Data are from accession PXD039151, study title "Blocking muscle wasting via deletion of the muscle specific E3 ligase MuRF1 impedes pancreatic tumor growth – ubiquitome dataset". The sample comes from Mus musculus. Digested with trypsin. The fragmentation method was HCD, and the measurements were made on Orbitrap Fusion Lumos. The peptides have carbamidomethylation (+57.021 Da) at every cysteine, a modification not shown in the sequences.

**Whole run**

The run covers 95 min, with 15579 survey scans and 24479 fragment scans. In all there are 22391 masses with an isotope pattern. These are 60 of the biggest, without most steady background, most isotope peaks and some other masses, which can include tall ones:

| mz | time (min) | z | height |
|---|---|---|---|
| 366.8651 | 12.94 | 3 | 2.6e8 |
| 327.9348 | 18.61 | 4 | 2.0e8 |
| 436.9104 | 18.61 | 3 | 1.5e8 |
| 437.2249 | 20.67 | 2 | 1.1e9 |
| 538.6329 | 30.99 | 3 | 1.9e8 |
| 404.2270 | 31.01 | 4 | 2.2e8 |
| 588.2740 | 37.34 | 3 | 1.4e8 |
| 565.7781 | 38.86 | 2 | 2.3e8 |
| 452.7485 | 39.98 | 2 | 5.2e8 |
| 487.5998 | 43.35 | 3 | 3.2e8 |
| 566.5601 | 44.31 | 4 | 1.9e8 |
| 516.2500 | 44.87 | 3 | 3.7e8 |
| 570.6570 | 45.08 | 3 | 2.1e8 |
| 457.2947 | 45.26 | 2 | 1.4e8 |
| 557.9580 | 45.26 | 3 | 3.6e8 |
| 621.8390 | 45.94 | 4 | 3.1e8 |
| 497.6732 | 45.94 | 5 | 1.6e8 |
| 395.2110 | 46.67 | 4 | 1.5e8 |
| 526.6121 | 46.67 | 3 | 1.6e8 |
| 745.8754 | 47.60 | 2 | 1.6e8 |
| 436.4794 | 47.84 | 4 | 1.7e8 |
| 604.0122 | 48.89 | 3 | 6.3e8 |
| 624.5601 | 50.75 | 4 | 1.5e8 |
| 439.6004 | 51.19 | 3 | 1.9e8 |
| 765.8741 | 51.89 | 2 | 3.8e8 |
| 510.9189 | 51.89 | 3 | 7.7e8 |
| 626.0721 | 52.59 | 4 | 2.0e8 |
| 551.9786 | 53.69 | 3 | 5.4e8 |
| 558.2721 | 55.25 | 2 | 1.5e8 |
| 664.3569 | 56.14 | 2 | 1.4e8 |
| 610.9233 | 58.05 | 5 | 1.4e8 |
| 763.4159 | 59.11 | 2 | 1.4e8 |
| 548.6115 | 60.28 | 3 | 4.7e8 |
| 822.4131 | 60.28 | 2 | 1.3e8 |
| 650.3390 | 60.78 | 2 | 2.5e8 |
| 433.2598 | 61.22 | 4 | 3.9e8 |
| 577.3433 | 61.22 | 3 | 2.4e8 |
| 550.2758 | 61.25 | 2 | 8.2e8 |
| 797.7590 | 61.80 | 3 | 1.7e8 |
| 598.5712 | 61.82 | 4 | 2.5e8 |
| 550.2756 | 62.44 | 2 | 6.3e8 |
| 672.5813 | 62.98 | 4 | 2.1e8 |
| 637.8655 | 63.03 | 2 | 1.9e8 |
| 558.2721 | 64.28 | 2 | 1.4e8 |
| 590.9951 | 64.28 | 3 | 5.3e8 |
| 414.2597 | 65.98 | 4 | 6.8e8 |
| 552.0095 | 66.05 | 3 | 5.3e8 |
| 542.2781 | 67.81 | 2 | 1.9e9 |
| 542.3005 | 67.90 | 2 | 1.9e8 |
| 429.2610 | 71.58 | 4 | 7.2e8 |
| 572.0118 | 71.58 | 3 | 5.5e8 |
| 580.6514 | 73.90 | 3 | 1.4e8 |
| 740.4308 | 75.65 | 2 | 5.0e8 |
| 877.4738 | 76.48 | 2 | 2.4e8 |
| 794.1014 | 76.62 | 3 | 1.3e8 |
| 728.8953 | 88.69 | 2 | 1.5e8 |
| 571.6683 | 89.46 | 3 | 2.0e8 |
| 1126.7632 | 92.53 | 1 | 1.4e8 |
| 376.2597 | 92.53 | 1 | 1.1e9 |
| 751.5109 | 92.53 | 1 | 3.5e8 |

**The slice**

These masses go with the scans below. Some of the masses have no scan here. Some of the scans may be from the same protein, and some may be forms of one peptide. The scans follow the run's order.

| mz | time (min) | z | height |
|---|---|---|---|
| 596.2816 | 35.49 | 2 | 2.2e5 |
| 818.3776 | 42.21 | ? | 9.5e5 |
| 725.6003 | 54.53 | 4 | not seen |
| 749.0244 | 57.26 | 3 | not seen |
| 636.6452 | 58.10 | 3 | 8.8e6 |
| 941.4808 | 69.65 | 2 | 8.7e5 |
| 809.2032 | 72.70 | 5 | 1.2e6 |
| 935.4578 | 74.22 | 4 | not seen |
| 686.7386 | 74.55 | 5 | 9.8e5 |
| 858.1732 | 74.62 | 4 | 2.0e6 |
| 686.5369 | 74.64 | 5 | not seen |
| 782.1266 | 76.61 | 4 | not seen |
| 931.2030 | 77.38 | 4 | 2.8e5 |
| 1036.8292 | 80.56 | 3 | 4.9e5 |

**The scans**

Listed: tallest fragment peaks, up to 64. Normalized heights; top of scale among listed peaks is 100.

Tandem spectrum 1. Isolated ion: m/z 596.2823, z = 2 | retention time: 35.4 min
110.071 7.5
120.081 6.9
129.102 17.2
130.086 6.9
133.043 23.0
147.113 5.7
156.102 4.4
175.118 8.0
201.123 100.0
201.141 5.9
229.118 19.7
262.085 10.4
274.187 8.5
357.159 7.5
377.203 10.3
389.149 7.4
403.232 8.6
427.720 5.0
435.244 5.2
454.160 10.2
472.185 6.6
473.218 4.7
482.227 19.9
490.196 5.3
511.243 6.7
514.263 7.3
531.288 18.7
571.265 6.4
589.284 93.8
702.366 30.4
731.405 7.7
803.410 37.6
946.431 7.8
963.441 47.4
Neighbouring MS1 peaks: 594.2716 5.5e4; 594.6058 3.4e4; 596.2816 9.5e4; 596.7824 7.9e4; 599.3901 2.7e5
Best match: DICTLPDTEK - near certain
Peak assignments: y1 +K = 147.113, y3 +TE = 377.203, y5 +PD = 589.284, y6 +L = 702.366, y7 +T = 803.410, y8 +C = 963.441, y8++ = 482.227, b2 +DI = 229.118, b3 +C = 389.149, b4 +T = 490.196, y1-H2O = 129.102, y1-NH3 = 130.086, y5-H2O = 571.265, y8-H2O++ = 473.218, b4-H2O = 472.185, a2 = 201.123, internal CT = 262.085, C(cam) immonium = 133.043

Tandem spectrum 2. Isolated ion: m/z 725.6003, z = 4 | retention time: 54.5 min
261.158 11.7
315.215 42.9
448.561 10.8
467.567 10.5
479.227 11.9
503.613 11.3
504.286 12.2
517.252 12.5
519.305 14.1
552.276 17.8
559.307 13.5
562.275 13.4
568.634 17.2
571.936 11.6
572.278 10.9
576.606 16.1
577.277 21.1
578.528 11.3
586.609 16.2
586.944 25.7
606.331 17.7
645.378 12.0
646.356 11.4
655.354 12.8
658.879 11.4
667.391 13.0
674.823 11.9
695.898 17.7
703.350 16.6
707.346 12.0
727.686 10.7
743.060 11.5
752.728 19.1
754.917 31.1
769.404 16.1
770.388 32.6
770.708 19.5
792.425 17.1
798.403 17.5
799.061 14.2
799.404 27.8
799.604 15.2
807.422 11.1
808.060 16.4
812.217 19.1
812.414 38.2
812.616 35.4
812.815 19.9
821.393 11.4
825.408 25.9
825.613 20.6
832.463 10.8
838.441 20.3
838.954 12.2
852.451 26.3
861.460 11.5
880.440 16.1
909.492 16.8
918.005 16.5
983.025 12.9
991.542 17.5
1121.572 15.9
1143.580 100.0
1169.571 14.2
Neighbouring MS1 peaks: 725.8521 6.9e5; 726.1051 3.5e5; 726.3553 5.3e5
Best match: unassigned

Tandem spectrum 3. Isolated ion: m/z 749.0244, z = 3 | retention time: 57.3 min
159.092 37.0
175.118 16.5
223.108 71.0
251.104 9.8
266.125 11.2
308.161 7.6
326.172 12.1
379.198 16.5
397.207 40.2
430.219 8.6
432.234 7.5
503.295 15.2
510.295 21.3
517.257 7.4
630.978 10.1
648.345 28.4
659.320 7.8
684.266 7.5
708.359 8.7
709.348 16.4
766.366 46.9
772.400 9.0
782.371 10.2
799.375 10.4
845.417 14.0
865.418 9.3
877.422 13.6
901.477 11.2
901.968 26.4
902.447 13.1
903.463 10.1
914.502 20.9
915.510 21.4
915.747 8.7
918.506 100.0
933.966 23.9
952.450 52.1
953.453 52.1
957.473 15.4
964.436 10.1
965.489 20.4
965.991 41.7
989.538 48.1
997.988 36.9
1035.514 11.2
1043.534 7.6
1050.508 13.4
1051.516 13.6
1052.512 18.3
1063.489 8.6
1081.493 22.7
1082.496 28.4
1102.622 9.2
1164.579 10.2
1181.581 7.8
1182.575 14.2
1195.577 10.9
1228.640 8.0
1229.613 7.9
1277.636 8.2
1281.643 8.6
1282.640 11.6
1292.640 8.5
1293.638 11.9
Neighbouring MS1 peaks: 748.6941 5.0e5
Best match: no peptide assigned

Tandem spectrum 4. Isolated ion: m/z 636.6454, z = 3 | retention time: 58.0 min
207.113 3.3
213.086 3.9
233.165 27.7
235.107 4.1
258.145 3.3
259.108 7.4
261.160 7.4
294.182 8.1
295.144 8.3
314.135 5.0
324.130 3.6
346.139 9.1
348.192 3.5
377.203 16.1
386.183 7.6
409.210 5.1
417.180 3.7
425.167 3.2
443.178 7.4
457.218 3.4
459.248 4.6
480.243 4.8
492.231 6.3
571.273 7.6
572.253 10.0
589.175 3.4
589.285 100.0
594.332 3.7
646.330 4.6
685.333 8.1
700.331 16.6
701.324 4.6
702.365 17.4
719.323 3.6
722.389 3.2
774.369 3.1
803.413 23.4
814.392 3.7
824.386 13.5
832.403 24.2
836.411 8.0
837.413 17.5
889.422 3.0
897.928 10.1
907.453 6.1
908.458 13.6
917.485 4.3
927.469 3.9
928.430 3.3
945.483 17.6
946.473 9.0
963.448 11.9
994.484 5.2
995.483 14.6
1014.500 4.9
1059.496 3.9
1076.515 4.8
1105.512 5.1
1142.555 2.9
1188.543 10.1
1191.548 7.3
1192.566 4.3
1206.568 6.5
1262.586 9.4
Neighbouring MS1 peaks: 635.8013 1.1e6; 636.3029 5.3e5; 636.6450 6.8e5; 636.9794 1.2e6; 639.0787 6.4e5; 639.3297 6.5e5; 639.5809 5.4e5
Compared with scan 1, the neutral mass is about 716.36 Da heavier. Recurring here: scan 1's y3, y5, y6, y7 and y8. Moved by the same mass: scan 1's b2 to 945.483 (b8 here), b3 to 1105.512 (b9 here), b4 to 1206.568 (b10 here).
Best match: LFTFHADICTLPDTEK - near certain
Peak assignments: y3 +TEK = 377.203, y4 +D = 492.231, y5 +P = 589.285, y5++ = 295.144, y6 +L = 702.365, y7 +T = 803.413, y8 +C = 963.448, y9 +I = 1076.515, y10 +D = 1191.548, y11 +A = 1262.586, y12++ +H = 700.331, y14++ +TF = 824.386, y15++ +F = 897.928, b2 +LF = 261.160, b5 +TFH = 646.330, b7 +AD = 832.403, b8 +I = 945.483, b9 +C = 1105.512, b10 +T = 1206.568, y2-H2O = 258.145, y5-H2O = 571.273, y5-NH3 = 572.253, y6-NH3 = 685.333, y9-NH3 = 1059.496, y15-NH3++ = 889.422, b7-H2O = 814.392, b8-H2O = 927.469, b10-H2O = 1188.543, a2 = 233.165, a8 = 917.485, internal PD = 213.086, internal PDT = 314.135, internal HAD = 324.130, internal TFH = 386.183, internal PDTE = 443.178, internal TFHA = 457.218

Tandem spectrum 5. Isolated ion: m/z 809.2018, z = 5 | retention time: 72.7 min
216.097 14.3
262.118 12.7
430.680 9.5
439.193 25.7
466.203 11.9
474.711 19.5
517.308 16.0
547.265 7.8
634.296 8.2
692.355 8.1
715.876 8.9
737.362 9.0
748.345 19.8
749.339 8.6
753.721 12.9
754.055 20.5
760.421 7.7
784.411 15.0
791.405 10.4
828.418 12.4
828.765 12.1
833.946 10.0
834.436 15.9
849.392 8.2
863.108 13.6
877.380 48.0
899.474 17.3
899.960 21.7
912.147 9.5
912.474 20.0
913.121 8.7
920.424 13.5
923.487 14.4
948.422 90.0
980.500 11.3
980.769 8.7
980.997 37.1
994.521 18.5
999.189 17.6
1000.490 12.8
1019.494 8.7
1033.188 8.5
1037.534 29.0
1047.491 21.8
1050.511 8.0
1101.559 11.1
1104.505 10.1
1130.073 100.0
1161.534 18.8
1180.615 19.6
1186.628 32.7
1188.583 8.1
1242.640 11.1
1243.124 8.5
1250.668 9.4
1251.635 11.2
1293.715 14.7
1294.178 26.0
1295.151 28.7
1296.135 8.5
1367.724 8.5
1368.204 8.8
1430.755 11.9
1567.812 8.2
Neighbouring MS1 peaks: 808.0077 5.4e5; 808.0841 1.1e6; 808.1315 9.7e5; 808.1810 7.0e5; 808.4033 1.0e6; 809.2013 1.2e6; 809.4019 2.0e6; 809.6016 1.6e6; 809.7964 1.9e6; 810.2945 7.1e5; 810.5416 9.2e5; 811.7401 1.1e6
Best match: FRQDSNEAVGGFFSQIGQLYMVHHLWAYKDLQTR - near certain
Peak assignments: y4 = 517.308, y6 +KD = 760.421, y7 +Y = 923.487, y8 +A = 994.521, y9 +W = 1180.615, y10 +L = 1293.715, y11 +H = 1430.755, y11++ = 715.876, y12 +H = 1567.812, y12++ = 784.411, y13++ +V = 833.946, y14++ +M = 899.474, y15++ +Y = 980.997, y16++ +L = 1037.534, y17++ +Q = 1101.559, y18++ +G = 1130.073, y18+++ = 753.721, y19++ +I = 1186.628, y19+++ = 791.405, y20++ +Q = 1250.668, y21++ +S = 1294.178, y21+++ = 863.108, y22++ +F = 1367.724, y22+++ = 912.147, y25+++ +GGF = 999.189, b4 = 547.265, b5 +S = 634.296, b6 +N = 748.345, b7 +E = 877.380, b7++ = 439.193, b8 +A = 948.422, b8++ = 474.711, b9 +V = 1047.491, b10 +G = 1104.505, b11 +G = 1161.534, b7-NH3++ = 430.680, b8-NH3++ = 466.203, a7 = 849.392, a8 = 920.424, a9 = 1019.494, internal SQ = 216.097, internal GGF = 262.118, y18+++ 13C = 754.055, y22+++ 13C = 912.474

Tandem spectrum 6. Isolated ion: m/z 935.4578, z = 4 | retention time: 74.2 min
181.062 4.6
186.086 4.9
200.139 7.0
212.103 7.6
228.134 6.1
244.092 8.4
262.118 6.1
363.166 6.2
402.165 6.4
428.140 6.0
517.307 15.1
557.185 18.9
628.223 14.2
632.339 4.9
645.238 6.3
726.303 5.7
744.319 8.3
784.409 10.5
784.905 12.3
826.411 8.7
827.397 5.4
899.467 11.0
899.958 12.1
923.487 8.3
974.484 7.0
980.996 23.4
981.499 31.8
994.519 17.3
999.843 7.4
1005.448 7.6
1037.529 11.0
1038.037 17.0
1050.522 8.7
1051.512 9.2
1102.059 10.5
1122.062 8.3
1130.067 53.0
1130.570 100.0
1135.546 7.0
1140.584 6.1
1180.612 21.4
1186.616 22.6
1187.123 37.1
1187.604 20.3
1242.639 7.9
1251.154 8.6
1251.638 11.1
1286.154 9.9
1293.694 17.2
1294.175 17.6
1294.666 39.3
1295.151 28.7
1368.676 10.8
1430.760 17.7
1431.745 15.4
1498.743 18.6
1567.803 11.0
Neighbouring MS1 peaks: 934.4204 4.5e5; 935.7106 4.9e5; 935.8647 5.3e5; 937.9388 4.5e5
Against scan 5, this peptide measures about 303.17 Da lighter. The peaks in common include scan 5's y12, y12++, y14++, y15++, y16++, y18++, y19++ and y21++. Shifted by that mass: that scan's b4 to 244.092 (b2 here), b8 to 645.238 (b6 here), b9 to 744.319 (b7 here).
Best match: QDSNEAVGGFFSQIGQLYMVHHLWAYKDLQTR - near certain
Peak assignments: y4 = 517.307, y5 +D = 632.339, y7 +YK = 923.487, y8 +A = 994.519, y9 +W = 1180.612, y10 +L = 1293.694, y11 +H = 1430.760, y12 +H = 1567.803, y12++ = 784.409, y14++ +MV = 899.467, y15++ +Y = 980.996, y16++ +L = 1037.529, y18++ +GQ = 1130.067, y19++ +I = 1186.616, y21++ +SQ = 1294.175, b2 +QD = 244.092, b6 = 645.238, b7 +V = 744.319, b4-NH3 = 428.140, b5-NH3 = 557.185, b6-NH3 = 628.223, b7-H2O = 726.303, internal AVG = 228.134, internal GGF = 262.118, internal FSQ = 363.166, y12++ 13C = 784.905, y15++ 13C = 981.499, y16++ 13C = 1038.037, y18++ 13C = 1130.570, y19++ 13C = 1187.123, y21++ 13C = 1294.666

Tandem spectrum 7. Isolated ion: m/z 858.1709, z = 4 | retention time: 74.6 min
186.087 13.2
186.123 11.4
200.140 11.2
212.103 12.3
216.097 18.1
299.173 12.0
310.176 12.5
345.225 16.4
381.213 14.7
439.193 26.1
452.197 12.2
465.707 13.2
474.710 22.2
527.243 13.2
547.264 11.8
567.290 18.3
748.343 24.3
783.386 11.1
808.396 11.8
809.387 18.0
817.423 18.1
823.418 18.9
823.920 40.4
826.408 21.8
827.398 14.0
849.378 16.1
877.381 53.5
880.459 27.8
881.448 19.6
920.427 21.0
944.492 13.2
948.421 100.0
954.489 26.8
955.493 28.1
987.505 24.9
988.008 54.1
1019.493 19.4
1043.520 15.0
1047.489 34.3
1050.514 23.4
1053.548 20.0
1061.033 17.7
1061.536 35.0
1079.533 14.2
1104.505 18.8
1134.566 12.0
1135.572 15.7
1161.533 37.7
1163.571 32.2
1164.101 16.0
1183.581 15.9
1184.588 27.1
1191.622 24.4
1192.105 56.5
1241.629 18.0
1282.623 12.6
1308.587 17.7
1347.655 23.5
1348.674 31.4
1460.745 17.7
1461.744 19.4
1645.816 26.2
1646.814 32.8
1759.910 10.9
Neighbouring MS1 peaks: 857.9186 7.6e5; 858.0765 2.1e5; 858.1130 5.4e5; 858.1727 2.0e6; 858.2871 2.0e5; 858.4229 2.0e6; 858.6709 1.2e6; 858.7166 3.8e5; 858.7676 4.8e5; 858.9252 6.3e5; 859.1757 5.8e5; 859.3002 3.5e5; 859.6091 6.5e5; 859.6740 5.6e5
Compared with scan 5, this peptide measures about 612.32 Da lighter. Recurring here: that scan's b6, b7, b7++, b8, b8++, b9, b10 and b11. Shifted by that mass, divided by the ion's charge: that scan's y18++ to 823.920 (y13++ here), y19++ to 880.459 (y14++ here), y20++ to 944.492 (y15++ here), y21++ to 988.008 (y16++ here).
Best match: FRQDSNEAVGGFFSQIGQ[Deamidated]LYMVHHLWAYK - very likely / FRQDSNEAVGGFFSQIGQLYMVHHLWAYK isolated at M+1 - long shot
Peak assignments for the leading candidate: y2 +YK = 310.176, y3 +A = 381.213, y4 +W = 567.290, y6 +HL = 817.423, y7 +H = 954.489, y8 +V = 1053.548, y9 +M = 1184.588, y10 +Y = 1347.655, y11 +L = 1460.745, y13 +GQ[Deamidated] = 1646.814, y13++ = 823.920, y14 +I = 1759.910, y14++ = 880.459, y15++ +Q = 944.492, y16++ +S = 988.008, y17++ +F = 1061.536, y19++ +GF = 1163.571, y20++ +G = 1192.105, y21++ +V = 1241.629, b4 = 547.264, b6 +SN = 748.343, b7 +E = 877.381, b7++ = 439.193, b8 +A = 948.421, b8++ = 474.710, b9 +V = 1047.489, b10 +G = 1104.505, b11 +G = 1161.533, b12 +F = 1308.587, y20-NH3++ = 1183.581, b8-H2O++ = 465.707, a8 = 920.427, a9 = 1019.493, internal SQ = 216.097, internal QIG = 299.173, y7 13C = 955.493, y11 13C = 1461.744

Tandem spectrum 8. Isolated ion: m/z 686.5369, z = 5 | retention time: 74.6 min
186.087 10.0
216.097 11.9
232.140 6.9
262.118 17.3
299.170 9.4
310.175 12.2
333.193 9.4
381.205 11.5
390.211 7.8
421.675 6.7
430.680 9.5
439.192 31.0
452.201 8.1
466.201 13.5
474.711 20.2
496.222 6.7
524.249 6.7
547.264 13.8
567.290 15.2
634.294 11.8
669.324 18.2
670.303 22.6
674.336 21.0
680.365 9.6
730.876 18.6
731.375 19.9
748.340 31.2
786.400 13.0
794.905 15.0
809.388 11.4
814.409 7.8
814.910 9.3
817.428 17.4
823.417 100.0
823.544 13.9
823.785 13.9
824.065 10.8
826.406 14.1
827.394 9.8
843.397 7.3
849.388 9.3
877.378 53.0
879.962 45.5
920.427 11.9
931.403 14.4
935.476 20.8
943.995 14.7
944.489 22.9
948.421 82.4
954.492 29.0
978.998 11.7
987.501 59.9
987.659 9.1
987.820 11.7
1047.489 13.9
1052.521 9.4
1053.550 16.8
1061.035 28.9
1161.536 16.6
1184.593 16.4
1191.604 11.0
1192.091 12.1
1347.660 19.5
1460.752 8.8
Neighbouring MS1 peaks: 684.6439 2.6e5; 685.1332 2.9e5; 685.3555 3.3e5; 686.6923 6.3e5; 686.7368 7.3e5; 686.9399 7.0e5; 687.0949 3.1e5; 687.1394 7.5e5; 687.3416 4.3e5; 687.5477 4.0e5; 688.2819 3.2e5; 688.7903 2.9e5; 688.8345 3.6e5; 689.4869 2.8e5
Relative to scan 7, the neutral mass is about 1.01 Da lighter. The peaks in common include scan 7's y2, y4, y6, y7, y8, y9, y10 and y11. Moved by the same mass, divided by the ion's charge: that scan's y13++ to 823.417, y14++ to 879.962, y15++ to 943.995, y16++ to 987.501, y17++ to 1061.035.
Best match: FRQDSNEAVGGFFSQIGQLYMVHHLWAYK - near certain
Peak assignments: y2 +YK = 310.175, y4 +WA = 567.290, y5 +L = 680.365, y6 +H = 817.428, y7 +H = 954.492, y8 +V = 1053.550, y9 +M = 1184.593, y10 +Y = 1347.660, y10++ = 674.336, y11 +L = 1460.752, y11++ = 730.876, y12++ +Q = 794.905, y13++ +G = 823.417, y14++ +I = 879.962, y15++ +Q = 943.995, y16++ +S = 987.501, y17++ +F = 1061.035, y20++ +GGF = 1191.604, b4 = 547.264, b5 +S = 634.294, b6 +N = 748.340, b7 +E = 877.378, b7++ = 439.192, b8 +A = 948.421, b8++ = 474.711, b9 +V = 1047.489, b9++ = 524.249, b11 +GG = 1161.536, y12-NH3++ = 786.400, y13-NH3++ = 814.910, y15-NH3++ = 935.476, y16-NH3++ = 978.998, y17-NH3++ = 1052.521, b7-NH3++ = 430.680, b8-NH3 = 931.403, b8-NH3++ = 466.201, a7 = 849.388, internal GQ = 186.087, internal SQ = 216.097, internal GGF = 262.118, internal QIG = 299.170, y11++ 13C = 731.375, y15++ 13C = 944.489

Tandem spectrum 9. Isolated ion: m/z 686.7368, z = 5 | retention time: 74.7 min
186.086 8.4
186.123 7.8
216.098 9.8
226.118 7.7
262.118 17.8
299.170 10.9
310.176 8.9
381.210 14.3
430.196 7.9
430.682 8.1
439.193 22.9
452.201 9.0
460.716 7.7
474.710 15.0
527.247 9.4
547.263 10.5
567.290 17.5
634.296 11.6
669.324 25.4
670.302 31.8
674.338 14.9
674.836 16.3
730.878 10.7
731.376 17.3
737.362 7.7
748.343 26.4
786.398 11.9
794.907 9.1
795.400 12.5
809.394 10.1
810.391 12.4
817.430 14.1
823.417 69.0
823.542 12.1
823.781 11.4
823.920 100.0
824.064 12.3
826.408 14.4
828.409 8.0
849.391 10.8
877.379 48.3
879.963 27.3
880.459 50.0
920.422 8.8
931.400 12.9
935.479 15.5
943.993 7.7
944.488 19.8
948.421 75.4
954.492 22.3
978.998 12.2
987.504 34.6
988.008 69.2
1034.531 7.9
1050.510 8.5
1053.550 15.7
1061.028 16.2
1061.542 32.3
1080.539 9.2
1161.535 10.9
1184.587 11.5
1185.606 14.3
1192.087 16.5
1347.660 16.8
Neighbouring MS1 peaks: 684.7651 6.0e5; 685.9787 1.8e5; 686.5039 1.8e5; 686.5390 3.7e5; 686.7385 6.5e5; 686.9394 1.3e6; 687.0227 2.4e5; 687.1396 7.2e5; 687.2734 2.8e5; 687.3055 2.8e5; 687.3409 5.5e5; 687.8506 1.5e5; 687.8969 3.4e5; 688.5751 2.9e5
Best match: FRQDSNEAVGGFFSQIGQLYMVHHLWAYK isolated at M+1 - toss-up / FRQDSNEAVGGFFSQ[Deamidated]IGQLYMVHHLWAYK - toss-up
Peak assignments for the leading candidate: y2 +YK = 310.176, y3 +A = 381.210, y4 +W = 567.290, y6 +HL = 817.430, y7 +H = 954.492, y8 +V = 1053.550, y9 +M = 1184.587, y10 +Y = 1347.660, y10++ = 674.338, y11++ +L = 730.878, y12++ +Q = 794.907, y13++ +G = 823.417, y14++ +I = 879.963, y15++ +Q = 943.993, y16++ +S = 987.504, y17++ +F = 1061.028, b4 = 547.263, b5 +S = 634.296, b6 +N = 748.343, b7 +E = 877.379, b7++ = 439.193, b8 +A = 948.421, b8++ = 474.710, b11 +VGG = 1161.535, y12-NH3++ = 786.398, y15-NH3++ = 935.479, y16-NH3++ = 978.998, b7-H2O++ = 430.196, b7-NH3++ = 430.682, b8-NH3 = 931.400, a8 = 920.422, internal GQ = 186.086, internal SQ = 216.098, internal GGF = 262.118, internal QIG = 299.170, y10++ 13C = 674.836, y11++ 13C = 731.376, y13++ 13C = 823.920, y14++ 13C = 880.459, y15++ 13C = 944.488, y16++ 13C = 988.008

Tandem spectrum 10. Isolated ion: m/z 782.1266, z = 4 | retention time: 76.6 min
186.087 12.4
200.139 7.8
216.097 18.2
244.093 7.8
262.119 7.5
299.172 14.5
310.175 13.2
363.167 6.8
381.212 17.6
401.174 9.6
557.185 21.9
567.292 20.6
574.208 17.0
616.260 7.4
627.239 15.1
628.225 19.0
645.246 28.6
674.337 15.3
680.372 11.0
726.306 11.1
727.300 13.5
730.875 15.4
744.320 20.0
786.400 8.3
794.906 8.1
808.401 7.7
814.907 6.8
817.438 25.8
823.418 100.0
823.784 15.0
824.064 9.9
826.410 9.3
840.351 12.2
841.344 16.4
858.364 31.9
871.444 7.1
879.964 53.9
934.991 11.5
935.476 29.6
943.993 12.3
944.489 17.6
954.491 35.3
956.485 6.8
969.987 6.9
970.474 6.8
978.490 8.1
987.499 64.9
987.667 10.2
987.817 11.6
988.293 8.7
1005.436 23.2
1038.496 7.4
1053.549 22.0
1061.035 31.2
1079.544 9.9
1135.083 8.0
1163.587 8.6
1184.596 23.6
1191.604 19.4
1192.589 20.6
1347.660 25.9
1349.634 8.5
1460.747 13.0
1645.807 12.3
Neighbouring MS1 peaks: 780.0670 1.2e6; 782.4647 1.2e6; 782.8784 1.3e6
Against scan 8, the neutral mass is about 303.17 Da lighter. Recurring here: that scan's y11++, y12++, y13++, y14++, y15++, y16++, y17++ and y20++. Shifted by that mass: scan 8's b4 to 244.093 (b2 here), b7 to 574.208 (b5 here), b8 to 645.246 (b6 here), b9 to 744.320 (b7 here), b11 to 858.364 (b9 here).
Best match: QDSNEAVGGFFSQIGQLYMVHHLWAYK - near certain
Peak assignments: y2 +YK = 310.175, y3 +A = 381.212, y4 +W = 567.292, y5 +L = 680.372, y6 +H = 817.438, y7 +H = 954.491, y8 +V = 1053.549, y9 +M = 1184.596, y10 +Y = 1347.660, y10++ = 674.337, y11 +L = 1460.747, y11++ = 730.875, y12++ +Q = 794.906, y13 +G = 1645.807, y13++ = 823.418, y14++ +I = 879.964, y15++ +Q = 943.993, y16++ +S = 987.499, y17++ +F = 1061.035, y20++ +GGF = 1191.604, b2 +QD = 244.093, b5 +SNE = 574.208, b6 +A = 645.246, b7 +V = 744.320, b9 +GG = 858.364, b10 +F = 1005.436, y12-NH3++ = 786.400, y13-NH3++ = 814.907, y14-NH3++ = 871.444, y15-NH3++ = 935.476, y16-H2O++ = 978.490, b5-NH3 = 557.185, b6-H2O = 627.239, b6-NH3 = 628.225, b7-H2O = 726.306, b7-NH3 = 727.300, b9-H2O = 840.351, b9-NH3 = 841.344, a2 = 216.097, internal GQ = 186.087, internal GGF = 262.119, internal QIG = 299.172, internal FSQ = 363.167, y15++ 13C = 944.489

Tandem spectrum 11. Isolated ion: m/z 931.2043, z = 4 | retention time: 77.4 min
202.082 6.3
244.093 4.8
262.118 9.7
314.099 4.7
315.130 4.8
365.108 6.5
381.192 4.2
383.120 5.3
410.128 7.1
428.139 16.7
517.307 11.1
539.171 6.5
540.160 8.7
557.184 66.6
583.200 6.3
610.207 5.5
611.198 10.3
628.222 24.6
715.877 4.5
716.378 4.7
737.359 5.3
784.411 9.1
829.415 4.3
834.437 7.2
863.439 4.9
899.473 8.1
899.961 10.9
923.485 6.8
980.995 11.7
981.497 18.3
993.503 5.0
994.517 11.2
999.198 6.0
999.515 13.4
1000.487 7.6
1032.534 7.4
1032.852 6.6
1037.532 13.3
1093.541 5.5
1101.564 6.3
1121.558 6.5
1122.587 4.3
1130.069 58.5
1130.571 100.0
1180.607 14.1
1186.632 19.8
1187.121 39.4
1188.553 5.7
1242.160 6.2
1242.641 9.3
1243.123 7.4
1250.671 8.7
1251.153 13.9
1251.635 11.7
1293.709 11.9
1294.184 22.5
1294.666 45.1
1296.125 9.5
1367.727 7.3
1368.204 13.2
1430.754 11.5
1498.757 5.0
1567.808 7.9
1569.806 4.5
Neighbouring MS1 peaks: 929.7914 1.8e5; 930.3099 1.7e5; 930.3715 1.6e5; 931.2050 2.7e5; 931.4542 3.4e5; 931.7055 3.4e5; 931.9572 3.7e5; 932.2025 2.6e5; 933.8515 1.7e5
Relative to scan 6, the neutral mass is about 17.01 Da lighter. Recurring here: that scan's y12, y12++, y14++, y15++, y16++, y18++, y19++ and y21++. Shifted by that mass: that scan's b6 to 628.222.
Best match: [Gln->pyro-Glu]-QDSNEAVGGFFSQIGQLYMVHHLWAYKDLQTR - near certain
Peak assignments: y4 = 517.307, y7 +YKD = 923.485, y8 +A = 994.517, y9 +W = 1180.607, y10 +L = 1293.709, y11 +H = 1430.754, y11++ = 715.877, y12 +H = 1567.808, y12++ = 784.411, y14++ +MV = 899.473, y15++ +Y = 980.995, y16++ +L = 1037.532, y17++ +Q = 1101.564, y18++ +G = 1130.069, y19++ +I = 1186.632, y20++ +Q = 1250.671, y21++ +S = 1294.184, b3 +[Gln->pyro-Glu]-QDS = 314.099, b4 +N = 428.139, b5 +E = 557.184, b6 +A = 628.222, y18-NH3++ = 1121.558, y20-NH3++ = 1242.160, b4-H2O = 410.128, b5-H2O = 539.171, b5-NH3 = 540.160, b6-H2O = 610.207, b6-NH3 = 611.198, internal SN = 202.082, internal NE = 244.093, internal GGF = 262.118, internal NEA = 315.130, y11++ 13C = 716.378, y15++ 13C = 981.497, y18++ 13C = 1130.571

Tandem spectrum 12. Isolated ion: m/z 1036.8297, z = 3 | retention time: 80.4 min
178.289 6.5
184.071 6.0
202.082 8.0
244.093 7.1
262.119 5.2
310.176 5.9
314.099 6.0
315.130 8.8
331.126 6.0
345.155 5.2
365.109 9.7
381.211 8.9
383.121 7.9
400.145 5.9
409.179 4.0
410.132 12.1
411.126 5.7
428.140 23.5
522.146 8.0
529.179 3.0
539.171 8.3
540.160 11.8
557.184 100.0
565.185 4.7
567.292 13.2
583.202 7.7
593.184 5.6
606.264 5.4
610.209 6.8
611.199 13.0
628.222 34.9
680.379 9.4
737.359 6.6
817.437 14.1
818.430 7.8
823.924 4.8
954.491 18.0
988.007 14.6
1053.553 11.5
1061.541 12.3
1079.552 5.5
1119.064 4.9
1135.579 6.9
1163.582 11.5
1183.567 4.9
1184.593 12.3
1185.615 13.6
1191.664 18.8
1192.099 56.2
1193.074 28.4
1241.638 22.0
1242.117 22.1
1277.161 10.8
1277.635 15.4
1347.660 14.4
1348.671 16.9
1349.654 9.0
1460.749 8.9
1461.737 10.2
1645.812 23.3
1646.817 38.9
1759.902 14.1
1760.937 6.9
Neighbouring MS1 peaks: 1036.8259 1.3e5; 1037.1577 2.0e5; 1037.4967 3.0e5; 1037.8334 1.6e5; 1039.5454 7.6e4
Relative to scan 10, this peptide measures about 17.01 Da lighter. The peaks in common include that scan's y5, y6, y7, y8, y9, y10, y11 and y13. Moved by the same mass: that scan's b5 to 557.184, b6 to 628.222.
Best match: [Gln->pyro-Glu]-QDSNEAVGGFFSQIGQLYMVHHLWAYK - near certain
Peak assignments: y2 +YK = 310.176, y3 +A = 381.211, y4 +W = 567.292, y5 +L = 680.379, y6 +H = 817.437, y7 +H = 954.491, y8 +V = 1053.553, y9 +M = 1184.593, y10 +Y = 1347.660, y11 +L = 1460.749, y13 +GQ = 1645.812, b3 +[Gln->pyro-Glu]-QDS = 314.099, b4 +N = 428.140, b5 +E = 557.184, b6 +A = 628.222, b4-H2O = 410.132, b5-H2O = 539.171, b5-NH3 = 540.160, b6-H2O = 610.209, b6-NH3 = 611.199, a4 = 400.145, internal SN-H2O = 184.071, internal SN = 202.082, internal NE = 244.093, internal GGF = 262.119, internal NEA = 315.130, internal SNE = 331.126, y10 13C = 1348.671, y13 13C = 1646.817

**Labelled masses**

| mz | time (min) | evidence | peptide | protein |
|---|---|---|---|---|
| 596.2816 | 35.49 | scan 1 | DICTLPDTEK | ALB of Bos taurus, a contaminant |
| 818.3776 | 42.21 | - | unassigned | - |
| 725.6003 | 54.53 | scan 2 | unassigned | - |
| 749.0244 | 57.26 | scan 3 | unassigned | - |
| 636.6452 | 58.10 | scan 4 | LFTFHADICTLPDTEK | ALB of Bos taurus, a contaminant |
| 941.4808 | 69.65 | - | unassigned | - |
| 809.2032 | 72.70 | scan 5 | FRQDSNEAVGGFFSQIGQLYMVHHLWAYKDLQTR | Nipsnap2 |
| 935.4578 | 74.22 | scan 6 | QDSNEAVGGFFSQIGQLYMVHHLWAYKDLQTR | Nipsnap2 |
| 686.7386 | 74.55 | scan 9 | FRQDSNEAVGGFFSQIGQLYMVHHLWAYK isolated at M+1 (only a guess) | Nipsnap2, if the peptide is right |
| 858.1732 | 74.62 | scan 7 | FRQDSNEAVGGFFSQIGQ[Deamidated]LYMVHHLWAYK | Nipsnap2 |
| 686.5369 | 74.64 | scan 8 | FRQDSNEAVGGFFSQIGQLYMVHHLWAYK | Nipsnap2 |
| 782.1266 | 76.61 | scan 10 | QDSNEAVGGFFSQIGQLYMVHHLWAYK | Nipsnap2 |
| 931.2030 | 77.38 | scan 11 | [Gln->pyro-Glu]-QDSNEAVGGFFSQIGQLYMVHHLWAYKDLQTR | Nipsnap2 |
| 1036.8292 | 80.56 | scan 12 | [Gln->pyro-Glu]-QDSNEAVGGFFSQIGQLYMVHHLWAYK | Nipsnap2 |

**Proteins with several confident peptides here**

- Scans 1 and 4: 2 peptides of Albumin (ALB, P02769, Bos taurus), a common contaminant. These scans cover residues 529-544 of its 607 residues.
- Scans 5, 6, 7, 8, 10, 11 and 12: 4 peptides of Glioblastoma amplified sequence (Nipsnap2, Q7TMG8). These scans cover residues 207-240 of its 281 residues. Scan 9 may belong here too.